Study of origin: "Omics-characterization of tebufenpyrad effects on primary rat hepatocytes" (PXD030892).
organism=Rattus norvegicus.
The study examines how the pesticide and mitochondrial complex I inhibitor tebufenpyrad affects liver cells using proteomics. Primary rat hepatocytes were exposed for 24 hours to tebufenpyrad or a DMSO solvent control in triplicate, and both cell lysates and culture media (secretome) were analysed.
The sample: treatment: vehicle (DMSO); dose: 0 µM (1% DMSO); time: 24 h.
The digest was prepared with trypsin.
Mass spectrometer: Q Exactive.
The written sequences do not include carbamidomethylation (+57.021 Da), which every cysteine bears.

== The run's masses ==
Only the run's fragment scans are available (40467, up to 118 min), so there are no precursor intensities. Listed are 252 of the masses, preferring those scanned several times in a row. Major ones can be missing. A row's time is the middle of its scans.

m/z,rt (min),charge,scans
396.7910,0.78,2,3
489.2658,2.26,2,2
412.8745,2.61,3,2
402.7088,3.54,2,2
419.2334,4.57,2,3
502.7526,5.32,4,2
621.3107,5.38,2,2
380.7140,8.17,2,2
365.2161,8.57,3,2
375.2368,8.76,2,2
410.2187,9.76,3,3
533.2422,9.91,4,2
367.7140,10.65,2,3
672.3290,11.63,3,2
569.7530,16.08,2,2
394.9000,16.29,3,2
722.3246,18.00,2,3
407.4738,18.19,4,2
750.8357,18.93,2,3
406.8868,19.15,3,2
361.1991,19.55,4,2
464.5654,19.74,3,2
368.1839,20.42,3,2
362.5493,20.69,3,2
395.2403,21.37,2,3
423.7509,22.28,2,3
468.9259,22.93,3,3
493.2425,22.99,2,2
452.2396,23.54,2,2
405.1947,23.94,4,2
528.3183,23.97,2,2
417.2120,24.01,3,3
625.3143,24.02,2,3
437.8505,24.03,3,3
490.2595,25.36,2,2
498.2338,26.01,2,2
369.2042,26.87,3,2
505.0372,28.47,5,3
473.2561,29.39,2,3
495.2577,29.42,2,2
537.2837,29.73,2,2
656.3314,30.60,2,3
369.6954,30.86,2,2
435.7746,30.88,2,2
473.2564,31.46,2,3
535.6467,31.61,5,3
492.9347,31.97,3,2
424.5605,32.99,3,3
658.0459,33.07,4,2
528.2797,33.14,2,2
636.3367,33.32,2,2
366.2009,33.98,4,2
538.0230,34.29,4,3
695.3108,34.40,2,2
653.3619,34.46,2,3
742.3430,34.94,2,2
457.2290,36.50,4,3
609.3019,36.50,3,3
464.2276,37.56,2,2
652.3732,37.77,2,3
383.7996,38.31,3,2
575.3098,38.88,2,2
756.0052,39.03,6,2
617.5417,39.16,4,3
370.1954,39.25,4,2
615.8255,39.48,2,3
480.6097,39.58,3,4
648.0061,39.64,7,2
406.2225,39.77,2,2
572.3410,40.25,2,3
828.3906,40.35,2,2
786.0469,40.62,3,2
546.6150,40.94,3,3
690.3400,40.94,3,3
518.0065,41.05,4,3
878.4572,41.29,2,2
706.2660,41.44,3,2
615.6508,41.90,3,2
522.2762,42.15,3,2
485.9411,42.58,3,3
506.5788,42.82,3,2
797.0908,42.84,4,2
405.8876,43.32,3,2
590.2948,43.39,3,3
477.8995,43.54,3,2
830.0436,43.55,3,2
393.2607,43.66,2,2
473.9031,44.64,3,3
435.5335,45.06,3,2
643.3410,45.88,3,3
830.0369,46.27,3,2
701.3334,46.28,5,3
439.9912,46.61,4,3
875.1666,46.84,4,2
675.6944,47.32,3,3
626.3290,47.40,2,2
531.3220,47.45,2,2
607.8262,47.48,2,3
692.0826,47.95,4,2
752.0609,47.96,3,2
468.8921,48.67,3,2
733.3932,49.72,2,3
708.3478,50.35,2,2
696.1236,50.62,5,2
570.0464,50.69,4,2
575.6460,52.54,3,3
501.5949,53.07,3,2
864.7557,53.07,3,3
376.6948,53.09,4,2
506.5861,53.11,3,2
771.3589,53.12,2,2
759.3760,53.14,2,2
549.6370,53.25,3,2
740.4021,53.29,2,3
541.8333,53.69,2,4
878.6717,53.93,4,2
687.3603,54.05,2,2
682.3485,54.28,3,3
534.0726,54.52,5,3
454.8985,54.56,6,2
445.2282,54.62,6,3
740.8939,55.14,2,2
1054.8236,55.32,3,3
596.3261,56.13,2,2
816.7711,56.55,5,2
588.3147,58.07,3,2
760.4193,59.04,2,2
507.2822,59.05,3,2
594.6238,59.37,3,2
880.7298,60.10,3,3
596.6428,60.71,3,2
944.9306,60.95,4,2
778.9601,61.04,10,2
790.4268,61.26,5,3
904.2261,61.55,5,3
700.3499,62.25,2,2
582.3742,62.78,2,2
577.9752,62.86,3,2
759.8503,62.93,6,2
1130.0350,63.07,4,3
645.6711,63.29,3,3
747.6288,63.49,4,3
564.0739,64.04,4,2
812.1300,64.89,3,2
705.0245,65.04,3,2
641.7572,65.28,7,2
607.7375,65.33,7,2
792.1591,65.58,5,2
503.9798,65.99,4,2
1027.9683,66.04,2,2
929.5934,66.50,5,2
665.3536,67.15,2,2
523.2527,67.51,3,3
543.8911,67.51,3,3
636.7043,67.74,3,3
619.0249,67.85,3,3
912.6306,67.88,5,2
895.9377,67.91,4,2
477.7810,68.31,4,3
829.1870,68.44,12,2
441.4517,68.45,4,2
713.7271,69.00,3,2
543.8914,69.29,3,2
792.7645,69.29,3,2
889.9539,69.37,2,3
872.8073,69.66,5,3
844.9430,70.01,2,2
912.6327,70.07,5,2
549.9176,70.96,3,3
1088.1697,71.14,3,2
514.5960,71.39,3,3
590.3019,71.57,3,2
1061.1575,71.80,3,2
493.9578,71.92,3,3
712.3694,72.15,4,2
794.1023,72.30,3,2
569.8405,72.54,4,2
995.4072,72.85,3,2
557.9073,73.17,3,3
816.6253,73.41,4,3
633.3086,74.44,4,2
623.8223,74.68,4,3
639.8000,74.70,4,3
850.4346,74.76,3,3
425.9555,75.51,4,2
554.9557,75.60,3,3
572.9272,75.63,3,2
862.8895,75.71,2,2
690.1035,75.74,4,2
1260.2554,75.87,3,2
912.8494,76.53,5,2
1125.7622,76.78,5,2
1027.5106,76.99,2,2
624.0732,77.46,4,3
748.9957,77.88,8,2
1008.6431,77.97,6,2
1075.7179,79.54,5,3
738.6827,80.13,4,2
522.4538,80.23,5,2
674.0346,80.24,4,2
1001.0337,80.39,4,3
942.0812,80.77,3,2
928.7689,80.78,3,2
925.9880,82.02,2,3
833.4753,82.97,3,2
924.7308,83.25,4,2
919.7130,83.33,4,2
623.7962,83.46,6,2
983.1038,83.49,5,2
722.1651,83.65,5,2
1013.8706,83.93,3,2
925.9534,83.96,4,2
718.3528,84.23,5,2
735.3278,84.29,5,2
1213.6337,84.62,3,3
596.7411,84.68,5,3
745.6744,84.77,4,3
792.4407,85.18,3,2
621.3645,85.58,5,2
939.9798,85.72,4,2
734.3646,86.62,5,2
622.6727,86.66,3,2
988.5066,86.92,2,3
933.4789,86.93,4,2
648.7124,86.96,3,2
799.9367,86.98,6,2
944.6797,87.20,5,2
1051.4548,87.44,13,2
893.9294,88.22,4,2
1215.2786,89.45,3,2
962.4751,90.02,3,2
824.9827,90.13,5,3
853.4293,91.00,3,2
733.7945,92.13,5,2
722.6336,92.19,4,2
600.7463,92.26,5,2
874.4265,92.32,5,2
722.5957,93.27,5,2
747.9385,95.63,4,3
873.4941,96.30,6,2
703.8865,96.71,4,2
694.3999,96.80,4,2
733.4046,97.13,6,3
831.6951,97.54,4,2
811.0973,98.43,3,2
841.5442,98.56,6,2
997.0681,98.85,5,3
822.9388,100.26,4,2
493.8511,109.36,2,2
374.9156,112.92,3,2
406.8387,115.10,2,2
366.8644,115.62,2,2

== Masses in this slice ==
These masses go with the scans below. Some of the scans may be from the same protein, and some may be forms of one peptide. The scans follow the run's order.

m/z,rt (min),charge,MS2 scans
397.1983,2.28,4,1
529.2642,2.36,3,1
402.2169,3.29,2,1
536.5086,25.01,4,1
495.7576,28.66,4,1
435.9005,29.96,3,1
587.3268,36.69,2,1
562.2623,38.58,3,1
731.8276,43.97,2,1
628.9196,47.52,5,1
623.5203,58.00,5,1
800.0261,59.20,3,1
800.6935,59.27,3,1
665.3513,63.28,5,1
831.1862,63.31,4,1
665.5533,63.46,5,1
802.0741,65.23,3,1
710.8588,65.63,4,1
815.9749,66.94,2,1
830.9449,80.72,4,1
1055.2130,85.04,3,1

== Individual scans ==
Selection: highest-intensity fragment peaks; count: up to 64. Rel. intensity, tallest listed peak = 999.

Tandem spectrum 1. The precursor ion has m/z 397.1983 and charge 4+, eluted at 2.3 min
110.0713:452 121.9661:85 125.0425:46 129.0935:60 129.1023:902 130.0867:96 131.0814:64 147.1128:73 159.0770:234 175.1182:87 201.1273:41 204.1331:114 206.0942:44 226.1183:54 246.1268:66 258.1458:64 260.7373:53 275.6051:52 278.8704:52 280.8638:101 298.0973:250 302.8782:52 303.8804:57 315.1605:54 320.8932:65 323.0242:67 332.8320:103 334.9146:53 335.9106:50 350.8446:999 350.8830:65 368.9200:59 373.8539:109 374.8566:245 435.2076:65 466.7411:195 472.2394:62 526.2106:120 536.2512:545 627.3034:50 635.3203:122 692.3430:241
Peptide call: HCIDKSQERVEGK
Assignment confidence: 0.99
Marked peaks:
immonium H	110.0713
y1-H2O	129.1023
y1-NH3	130.0867
y1	147.1128
y2	204.1331
b3(2+)	206.0942
b2	298.0973
y3-H2O	315.1605
b7(2+)	435.2076
y8(2+)	466.7411
b4	526.2106
b10(2+)	627.3034

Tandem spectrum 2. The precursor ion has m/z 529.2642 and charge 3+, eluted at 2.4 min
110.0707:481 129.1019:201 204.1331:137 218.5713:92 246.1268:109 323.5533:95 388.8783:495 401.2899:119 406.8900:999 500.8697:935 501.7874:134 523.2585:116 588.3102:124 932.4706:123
Peptide call: HCIDKSQERVEGK
Assignment confidence: 0.90
Marked peaks:
immonium H	110.0707
y1-H2O	129.1019
y2	204.1331
parent-H2O(3+)	523.2585
y10(2+)	588.3102
y8	932.4706

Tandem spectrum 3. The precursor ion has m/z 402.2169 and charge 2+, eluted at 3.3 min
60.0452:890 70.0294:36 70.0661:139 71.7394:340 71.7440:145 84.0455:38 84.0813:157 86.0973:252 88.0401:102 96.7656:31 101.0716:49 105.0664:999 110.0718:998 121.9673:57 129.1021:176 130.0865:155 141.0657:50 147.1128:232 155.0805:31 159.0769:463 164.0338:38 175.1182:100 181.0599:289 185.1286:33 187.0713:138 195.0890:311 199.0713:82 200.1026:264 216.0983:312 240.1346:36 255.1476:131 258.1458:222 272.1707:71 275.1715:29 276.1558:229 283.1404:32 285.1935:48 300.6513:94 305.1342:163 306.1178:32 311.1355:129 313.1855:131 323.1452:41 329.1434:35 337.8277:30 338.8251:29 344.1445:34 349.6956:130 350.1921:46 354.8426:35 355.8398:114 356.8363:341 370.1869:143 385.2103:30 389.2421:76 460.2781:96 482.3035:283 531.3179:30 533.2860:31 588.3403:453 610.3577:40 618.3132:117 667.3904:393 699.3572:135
Peptide call: SQGAALEK
Assignment confidence: 0.99
Marked peaks:
a1	60.0452
immonium E-H2O	84.0455
immonium K-NH3	84.0813
immonium L/I	86.0973
immonium Q	101.0716
y1-H2O	129.1021
y1-NH3	130.0865
y1	147.1128
b2-NH3	199.0713
int. GAA	200.1026
b2	216.0983
y2-H2O	258.1458
y2	276.1558
int. GAAL	313.1855
y7-H2O(2+)	349.6956
y7-NH3(2+)	350.1921
int. AALE	385.2103
y3	389.2421
y4	460.2781
y5	531.3179
y6	588.3403
y7-NH3	699.3572

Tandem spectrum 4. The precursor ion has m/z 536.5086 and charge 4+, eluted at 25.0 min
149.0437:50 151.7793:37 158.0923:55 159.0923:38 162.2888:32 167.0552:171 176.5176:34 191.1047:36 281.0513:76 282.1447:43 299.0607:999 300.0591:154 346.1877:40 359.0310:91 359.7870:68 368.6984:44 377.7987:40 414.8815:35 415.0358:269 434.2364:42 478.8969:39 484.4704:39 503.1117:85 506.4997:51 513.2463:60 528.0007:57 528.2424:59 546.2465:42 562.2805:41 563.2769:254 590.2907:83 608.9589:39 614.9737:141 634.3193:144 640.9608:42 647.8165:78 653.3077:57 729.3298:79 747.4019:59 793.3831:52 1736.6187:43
Peptide call: NADGTVKYDSTHYKETWK
Assignment confidence: 0.99
Marked peaks:
a2	158.0923
immonium W	159.0923
y4(2+)	282.1447
y5(2+)	346.1877
y3	434.2364
y4-NH3	546.2465
y13(3+)	562.2805
y4	563.2769
y9(2+)	590.2907
y15(3+)	614.9737
y10(2+)	647.8165
y16(3+)	653.3077
y11(2+)	729.3298
y12(2+)	793.3831

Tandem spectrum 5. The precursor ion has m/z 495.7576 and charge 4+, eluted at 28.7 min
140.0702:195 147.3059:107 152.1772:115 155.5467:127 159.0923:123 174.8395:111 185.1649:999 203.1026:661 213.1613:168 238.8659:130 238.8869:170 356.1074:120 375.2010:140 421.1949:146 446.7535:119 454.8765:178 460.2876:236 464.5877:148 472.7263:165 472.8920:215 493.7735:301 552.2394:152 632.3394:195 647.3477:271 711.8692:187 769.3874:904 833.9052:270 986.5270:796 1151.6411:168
Peptide call: VLTEDELGHPEKGDAITR
Assignment confidence: 0.99
Marked peaks:
a2	185.1649
b2	213.1613
y10(3+)	375.2010
y4	460.2876
y9(2+)	493.7735
y6	632.3394
y12(2+)	647.3477
y13(2+)	711.8692
y14(2+)	769.3874
y15(2+)	833.9052
y9	986.5270

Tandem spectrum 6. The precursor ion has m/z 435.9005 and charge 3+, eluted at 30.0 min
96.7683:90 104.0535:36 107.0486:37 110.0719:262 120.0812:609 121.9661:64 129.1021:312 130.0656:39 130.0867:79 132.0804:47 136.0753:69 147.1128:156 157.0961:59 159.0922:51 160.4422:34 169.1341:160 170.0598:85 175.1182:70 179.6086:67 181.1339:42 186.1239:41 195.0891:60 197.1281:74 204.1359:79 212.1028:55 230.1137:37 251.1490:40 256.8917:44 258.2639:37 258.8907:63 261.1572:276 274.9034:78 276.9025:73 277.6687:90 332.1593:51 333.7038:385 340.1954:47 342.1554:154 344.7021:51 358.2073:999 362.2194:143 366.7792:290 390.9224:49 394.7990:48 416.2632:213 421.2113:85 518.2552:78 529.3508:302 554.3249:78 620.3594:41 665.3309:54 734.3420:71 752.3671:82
Peptide call: KYEPFSPVPGGK
Assignment confidence: 0.99
Marked peaks:
immonium F	120.0812
y1-H2O	129.1021
y1-NH3	130.0867
immonium Y	136.0753
y1	147.1128
int. PV-CO	169.1341
y4(2+)	179.6086
y2-H2O	186.1239
int. PV	197.1281
y2	204.1359
int. PGG	212.1028
y3	261.1572
y6(2+)	277.6687
int. PFS	332.1593
y4	358.2073
b3	421.2113
b4	518.2552
y6	554.3249
b5	665.3309
b6-H2O	734.3420
b6	752.3671

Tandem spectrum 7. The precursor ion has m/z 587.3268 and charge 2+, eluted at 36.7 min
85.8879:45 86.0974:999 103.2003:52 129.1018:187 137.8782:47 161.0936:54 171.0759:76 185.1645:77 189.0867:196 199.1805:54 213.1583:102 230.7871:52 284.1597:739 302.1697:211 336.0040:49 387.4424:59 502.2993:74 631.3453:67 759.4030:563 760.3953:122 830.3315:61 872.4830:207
Peptide call: TSLISESLAPR
Assignment confidence: 0.90
Marked peaks:
immonium L/I	86.0974
a2	161.0936
b2-H2O	171.0759
b2	189.0867
b3-H2O	284.1597
b3	302.1697
y7	759.4030
y8	872.4830

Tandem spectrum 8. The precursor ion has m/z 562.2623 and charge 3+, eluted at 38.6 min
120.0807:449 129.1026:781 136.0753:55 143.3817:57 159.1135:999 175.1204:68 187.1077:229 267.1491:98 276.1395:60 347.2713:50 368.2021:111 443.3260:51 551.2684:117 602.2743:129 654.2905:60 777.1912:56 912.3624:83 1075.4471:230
Peptide call: SVFFKYEEDSYNR picked at isotope +1
Assignment confidence: 0.99
Marked peaks:
immonium F	120.0807
immonium Y	136.0753
a2	159.1135
y1	175.1204
b2	187.1077
y9(2+)	602.2743
y5	654.2905
y7	912.3624
y8	1075.4471

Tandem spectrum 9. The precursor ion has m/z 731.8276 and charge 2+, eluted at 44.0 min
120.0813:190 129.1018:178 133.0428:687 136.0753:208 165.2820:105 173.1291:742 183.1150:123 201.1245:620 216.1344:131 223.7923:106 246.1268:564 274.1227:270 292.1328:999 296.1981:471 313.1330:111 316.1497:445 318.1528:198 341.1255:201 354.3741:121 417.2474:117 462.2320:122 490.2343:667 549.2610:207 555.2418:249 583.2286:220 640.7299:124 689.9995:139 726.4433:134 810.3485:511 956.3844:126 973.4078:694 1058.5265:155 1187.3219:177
Peptide call: CIDGHINYPTCL
Assignment confidence: 0.90
Marked peaks:
a1	133.0428
immonium Y	136.0753
a2	246.1268
b2	274.1227
y2	292.1328
y4	490.2343
b5	583.2286
b7	810.3485
b8-NH3	956.3844
b8	973.4078

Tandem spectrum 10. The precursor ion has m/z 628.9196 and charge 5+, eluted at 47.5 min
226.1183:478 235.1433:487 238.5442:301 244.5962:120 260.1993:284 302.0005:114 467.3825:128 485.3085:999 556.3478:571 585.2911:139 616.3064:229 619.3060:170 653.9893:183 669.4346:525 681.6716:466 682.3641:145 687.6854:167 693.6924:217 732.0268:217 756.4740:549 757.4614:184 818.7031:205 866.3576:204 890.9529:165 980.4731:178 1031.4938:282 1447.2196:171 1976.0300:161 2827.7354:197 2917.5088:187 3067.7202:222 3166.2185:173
Peptide call: YVSHGATGKGNDQVRFELTCYSLAPQIK picked at isotope +1
Assignment confidence: 0.80
Could also be: YVSHGATGKGN[+0.9840]DQVRFELTCYSLAPQIK (prob. 0.05)
The extra dalton could be deamidation or an isotope peak.
Marked peaks under the best match:
int. PQ	226.1183
a2	235.1433
y2	260.1993
y4	485.3085
y5	556.3478
b17(3+)	616.3064
b18(3+)	653.9893
y6	669.4346
b19(3+)	687.6854
y7	756.4740
b18(2+)	980.4731

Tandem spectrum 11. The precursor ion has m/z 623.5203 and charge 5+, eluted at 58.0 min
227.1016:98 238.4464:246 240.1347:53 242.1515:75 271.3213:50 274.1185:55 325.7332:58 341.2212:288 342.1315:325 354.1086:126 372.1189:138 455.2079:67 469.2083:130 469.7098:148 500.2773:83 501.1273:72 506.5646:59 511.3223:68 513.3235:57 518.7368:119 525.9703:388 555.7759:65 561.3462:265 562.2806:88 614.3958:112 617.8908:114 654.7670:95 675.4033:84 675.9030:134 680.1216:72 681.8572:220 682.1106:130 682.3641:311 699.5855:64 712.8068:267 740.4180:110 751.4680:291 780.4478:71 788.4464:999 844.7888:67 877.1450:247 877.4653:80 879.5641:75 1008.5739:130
Peptide call: WSDPPTCLHACVIPEDILEKHNIVLR picked at isotope +1
Assignment confidence: 0.90
Marked peaks:
b2	274.1185
int. PED	342.1315
y13(3+)	525.9703
y9(2+)	561.3462
y5	614.3958
y10(2+)	617.8908
y11(2+)	675.4033
y11(2+) 13C	675.9030
b12(2+)	712.8068
y6	751.4680
y13(2+)	788.4464
y7	879.5641

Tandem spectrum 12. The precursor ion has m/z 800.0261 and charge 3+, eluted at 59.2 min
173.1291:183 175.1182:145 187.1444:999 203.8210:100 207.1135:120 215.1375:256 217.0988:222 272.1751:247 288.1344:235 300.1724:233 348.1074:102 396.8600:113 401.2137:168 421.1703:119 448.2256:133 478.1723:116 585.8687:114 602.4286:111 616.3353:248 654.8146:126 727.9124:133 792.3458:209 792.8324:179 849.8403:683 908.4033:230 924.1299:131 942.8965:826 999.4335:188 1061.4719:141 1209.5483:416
Peptide call: TLWLWDCDVTAEGCKDLCR
Assignment confidence: 0.99
Marked peaks:
y1	175.1182
a2	187.1444
b2	215.1375
b3	401.2137
y3	448.2256
y11(2+)	654.8146
y13(2+)	792.3458
y14(2+)	849.8403
y7	908.4033
y15(2+)	942.8965
y16(2+)	999.4335
y10	1209.5483

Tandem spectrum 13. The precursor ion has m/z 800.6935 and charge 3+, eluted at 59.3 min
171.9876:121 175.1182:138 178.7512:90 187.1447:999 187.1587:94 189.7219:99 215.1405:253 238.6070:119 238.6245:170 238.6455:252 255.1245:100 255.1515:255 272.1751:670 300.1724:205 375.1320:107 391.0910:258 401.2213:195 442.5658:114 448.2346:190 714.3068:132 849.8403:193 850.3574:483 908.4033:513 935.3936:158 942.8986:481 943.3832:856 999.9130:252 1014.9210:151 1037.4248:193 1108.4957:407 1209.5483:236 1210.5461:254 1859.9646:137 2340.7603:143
Peptide call: TLWLWDCDVTAEGCKDLCR picked at isotope +2
Assignment confidence: 0.99
Marked peaks:
y1	175.1182
a2	187.1447
b2	215.1405
b3	401.2213
y3	448.2346
y14(2+)	849.8403
y7	908.4033
y15(2+)	942.8986
y9	1108.4957
y10	1209.5483
y10 13C	1210.5461

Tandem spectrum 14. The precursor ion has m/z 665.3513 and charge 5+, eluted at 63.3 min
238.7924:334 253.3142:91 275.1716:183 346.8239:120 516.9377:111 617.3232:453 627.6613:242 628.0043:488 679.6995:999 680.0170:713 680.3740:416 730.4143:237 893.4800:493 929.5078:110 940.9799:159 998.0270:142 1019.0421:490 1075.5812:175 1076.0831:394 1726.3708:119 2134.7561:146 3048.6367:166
Peptide call: GVPVKVTNVKDGTTHSTSLDLFMYLNEVAGK picked at isotope +2
Assignment confidence: 0.60
Marked peaks:
y3	275.1716
y6	617.3232
b20(3+)	679.6995
y7	730.4143
y8	893.4800
b20(2+)	1019.0421
b21(2+)	1075.5812
b21(2+) 13C	1076.0831

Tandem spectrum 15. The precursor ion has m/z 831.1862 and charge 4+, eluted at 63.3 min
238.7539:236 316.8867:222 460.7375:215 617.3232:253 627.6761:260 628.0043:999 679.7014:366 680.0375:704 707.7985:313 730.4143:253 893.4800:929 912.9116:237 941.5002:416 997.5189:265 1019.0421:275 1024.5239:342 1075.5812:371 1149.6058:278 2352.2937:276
Peptide call: GVPVKVTNVKDGTTHSTSLDLFMYLNEVAGK picked at isotope +1
Assignment confidence: 0.60
Marked peaks:
y6	617.3232
b20(3+)	679.7014
b20(3+) 13C	680.0375
y7	730.4143
y8	893.4800
b20(2+)	1019.0421
y9	1024.5239
b21(2+)	1075.5812

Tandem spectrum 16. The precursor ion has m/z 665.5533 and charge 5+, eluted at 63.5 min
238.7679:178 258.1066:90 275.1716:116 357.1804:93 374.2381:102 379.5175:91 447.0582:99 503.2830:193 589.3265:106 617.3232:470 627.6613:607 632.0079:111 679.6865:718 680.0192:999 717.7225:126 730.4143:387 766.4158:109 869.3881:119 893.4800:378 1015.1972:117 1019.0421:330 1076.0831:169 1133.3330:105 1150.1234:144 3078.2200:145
Peptide call: GVPVKVTNVKDGTTHSTSLDLFMYLNEVAGK picked at isotope +3
Assignment confidence: 0.90
Marked peaks:
y3	275.1716
int. LNE	357.1804
y4	374.2381
y5	503.2830
b12-NH3(2+)	589.3265
y6	617.3232
b20(3+)	679.6865
b20(3+) 13C	680.0192
y7	730.4143
b22(3+)	766.4158
y8	893.4800
b20(2+)	1019.0421

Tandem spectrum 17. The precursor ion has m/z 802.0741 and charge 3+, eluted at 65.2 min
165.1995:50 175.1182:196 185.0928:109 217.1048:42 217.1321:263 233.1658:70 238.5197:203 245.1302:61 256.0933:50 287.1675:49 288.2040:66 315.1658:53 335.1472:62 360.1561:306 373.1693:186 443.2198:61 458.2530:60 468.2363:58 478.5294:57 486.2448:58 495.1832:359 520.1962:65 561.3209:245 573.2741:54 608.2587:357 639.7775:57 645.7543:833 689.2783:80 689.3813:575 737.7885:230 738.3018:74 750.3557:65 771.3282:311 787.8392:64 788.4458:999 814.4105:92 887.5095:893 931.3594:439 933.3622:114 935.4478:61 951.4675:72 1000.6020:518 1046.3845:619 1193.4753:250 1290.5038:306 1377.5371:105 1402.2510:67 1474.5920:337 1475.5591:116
Peptide call: VGTDIQDNKCSWLVVQCLLR
Assignment confidence: 0.90
Marked peaks:
y1	175.1182
y2	288.2040
b4	373.1693
b9(2+)	486.2448
y4	561.3209
y5	689.3813
b13-H2O(2+)	750.3557
y6	788.4458
y7	887.5095
y15-NH3(2+)	951.4675
y8	1000.6020
Likely also present: FLQNSLGAVPSPFDCYLCCR (3+, m/z 802.03): y3 495.1832, y5 771.3282, y6 931.3594, y7 1046.3845, y9 1290.5038, y10 1377.5371, y11 1474.5920

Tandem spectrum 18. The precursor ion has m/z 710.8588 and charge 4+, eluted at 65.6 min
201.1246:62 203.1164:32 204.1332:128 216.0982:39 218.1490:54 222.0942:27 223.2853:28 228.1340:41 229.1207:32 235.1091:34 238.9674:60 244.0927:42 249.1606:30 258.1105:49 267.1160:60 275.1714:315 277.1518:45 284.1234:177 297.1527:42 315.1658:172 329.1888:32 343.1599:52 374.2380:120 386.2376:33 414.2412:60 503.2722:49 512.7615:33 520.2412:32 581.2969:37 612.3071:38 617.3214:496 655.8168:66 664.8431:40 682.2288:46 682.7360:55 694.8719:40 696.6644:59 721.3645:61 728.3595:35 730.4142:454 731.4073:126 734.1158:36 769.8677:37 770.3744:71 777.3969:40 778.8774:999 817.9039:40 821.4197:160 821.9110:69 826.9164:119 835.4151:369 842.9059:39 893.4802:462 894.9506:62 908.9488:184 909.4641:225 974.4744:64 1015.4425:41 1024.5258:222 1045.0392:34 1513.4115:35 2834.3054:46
Peptide call: VTNVKDGTTHSTSLDLFMYLNEVAGK
Assignment confidence: 0.99
Marked peaks:
b2	201.1246
y2	204.1332
int. TN	216.0982
int. LN	228.1340
int. NE	244.0927
int. YL-CO	249.1606
y3	275.1714
int. YL	277.1518
b3-H2O	297.1527
b3	315.1658
int. NEV	343.1599
y4	374.2380
a4	386.2376
b4	414.2412
y9(2+)	512.7615
int. YLNE	520.2412
b12-H2O(2+)	612.3071
y6	617.3214
b13-H2O(2+)	655.8168
b14(2+)	721.3645
y7	730.4142
b15-H2O(2+)	769.8677
b15-NH3(2+)	770.3744
b15(2+)	778.8774
b16-NH3(2+)	826.9164
b16(2+)	835.4151
y8	893.4802
b17(2+)	908.9488
b18(2+)	974.4744
y9	1024.5258

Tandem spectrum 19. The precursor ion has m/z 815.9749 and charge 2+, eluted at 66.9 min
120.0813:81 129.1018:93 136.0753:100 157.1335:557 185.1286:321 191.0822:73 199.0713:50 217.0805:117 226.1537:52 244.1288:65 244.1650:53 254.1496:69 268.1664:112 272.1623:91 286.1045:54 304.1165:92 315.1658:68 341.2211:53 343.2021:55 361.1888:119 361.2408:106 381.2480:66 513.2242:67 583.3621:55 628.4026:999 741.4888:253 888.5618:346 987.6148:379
Peptide call: AISESGVVFLPGLLTK
Assignment confidence: 0.90
Marked peaks:
immonium F	120.0813
y1-H2O	129.1018
a2	157.1335
b2	185.1286
int. SE-H2O	199.0713
int. SE	217.0805
int. SGV	244.1288
a3	244.1650
b3-H2O	254.1496
int. LPG	268.1664
b3	272.1623
int. SES-H2O	286.1045
int. SES	304.1165
y3	361.2408
int. LPGL	381.2480
y6	628.4026
y7	741.4888
y8	888.5618
y9	987.6148

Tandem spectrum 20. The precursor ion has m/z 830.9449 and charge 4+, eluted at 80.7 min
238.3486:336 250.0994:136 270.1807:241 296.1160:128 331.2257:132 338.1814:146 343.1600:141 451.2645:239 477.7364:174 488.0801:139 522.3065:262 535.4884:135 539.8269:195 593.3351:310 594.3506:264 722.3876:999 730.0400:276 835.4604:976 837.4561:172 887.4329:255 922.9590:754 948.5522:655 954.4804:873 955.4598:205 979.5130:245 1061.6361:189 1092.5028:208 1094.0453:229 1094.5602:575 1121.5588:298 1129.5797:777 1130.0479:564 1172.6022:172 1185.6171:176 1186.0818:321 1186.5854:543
Peptide call: RGQICWYQKPGIGLDAINDALLLEAAIYR picked at isotope +3
Assignment confidence: 0.65
Could also be: RGQ[+0.9840]ICWYQKPGIGLDAINDALLLEAAIYR picked at isotope +2 (prob. 0.10); RGQICWYQ[+0.9840]KPGIGLDAINDALLLEAAIYR picked at isotope +2 (prob. 0.10)
The extra dalton could be deamidation or an isotope peak.
Marked peaks under the best match:
y2	338.1814
int. IND	343.1600
y3	451.2645
y4	522.3065
y5	593.3351
y6	722.3876
y7	835.4604
y8	948.5522
y9	1061.6361
b8	1092.5028
b21(2+)	1185.6171

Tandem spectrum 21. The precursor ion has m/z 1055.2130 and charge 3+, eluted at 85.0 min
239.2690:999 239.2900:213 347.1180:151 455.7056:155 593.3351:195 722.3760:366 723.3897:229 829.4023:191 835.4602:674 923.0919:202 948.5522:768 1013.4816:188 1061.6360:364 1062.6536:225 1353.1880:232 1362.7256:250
Peptide call: GQICWYQKPGIGLDAIN[+0.9840]DALLLEAAIYR picked at isotope +1
Assignment confidence: 0.55
Marked peaks:
int. CW	347.1180
y5	593.3351
y6	722.3760
y7	835.4602
y8	948.5522
y9	1061.6360
y12	1362.7256

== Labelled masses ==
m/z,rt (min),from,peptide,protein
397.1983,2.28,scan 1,HCIDKSQERVEGK,Ass1
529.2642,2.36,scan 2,HCIDKSQERVEGK,Ass1
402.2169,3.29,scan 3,SQGAALEK,Mdh1
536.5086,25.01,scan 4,NADGTVKYDSTHYKETWK,Akr1a1
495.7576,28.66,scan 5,VLTEDELGHPEKGDAITR,Fdps
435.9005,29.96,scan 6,KYEPFSPVPGGK,Cfhr1
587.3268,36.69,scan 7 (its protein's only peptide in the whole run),TSLISESLAPR,Lama1 (rests on one peptide)
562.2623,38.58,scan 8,SVFFKYEEDSYNR picked at isotope +1,Fdps
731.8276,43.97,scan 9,CIDGHINYPTCL,Cfhr1
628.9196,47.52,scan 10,YVSHGATGKGNDQVRFELTCYSLAPQIK picked at isotope +1 (uncertain),Ass1
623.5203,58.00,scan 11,WSDPPTCLHACVIPEDILEKHNIVLR picked at isotope +1,Cfhr1
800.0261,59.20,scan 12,TLWLWDCDVTAEGCKDLCR,Rnh1
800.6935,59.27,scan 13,TLWLWDCDVTAEGCKDLCR picked at isotope +2,Rnh1
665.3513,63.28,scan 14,GVPVKVTNVKDGTTHSTSLDLFMYLNEVAGK picked at isotope +2 (uncertain),"Ass1, if the peptide is right"
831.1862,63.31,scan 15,GVPVKVTNVKDGTTHSTSLDLFMYLNEVAGK picked at isotope +1 (uncertain),"Ass1, if the peptide is right"
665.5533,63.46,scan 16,GVPVKVTNVKDGTTHSTSLDLFMYLNEVAGK picked at isotope +3,Ass1
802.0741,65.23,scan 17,VGTDIQDNKCSWLVVQCLLR,Fdps
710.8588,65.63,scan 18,VTNVKDGTTHSTSLDLFMYLNEVAGK,Ass1
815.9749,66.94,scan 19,AISESGVVFLPGLLTK,Ces1f
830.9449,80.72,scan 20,RGQICWYQKPGIGLDAINDALLLEAAIYR picked at isotope +3 (uncertain),Fdps
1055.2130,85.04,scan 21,GQICWYQKPGIGLDAIN[+0.9840]DALLLEAAIYR picked at isotope +1 (uncertain),"Fdps, if the peptide is right"

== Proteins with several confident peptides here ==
- Scans 1, 2, 10, 16 and 18: 4 peptides of Argininosuccinate synthase (Ass1, P09034). These scans cover residues 113-140, 230-260 and 336-348 of its 412 residues. Scans 14 and 15 may belong here too.
- Scans 5, 8, 17 and 20: 4 peptides of Farnesyl pyrophosphate synthase (Fdps, P05369). These scans cover residues 27-44, 113-141, 258-277 and 312-324 of its 353 residues. Scan 21 may belong here too.
- Scans 6, 9 and 11: 3 peptides of Complement factor H-related 1 (Cfhr1, F7ESI5). These scans cover residues 61-72, 220-245 and 281-292 of its 292 residues.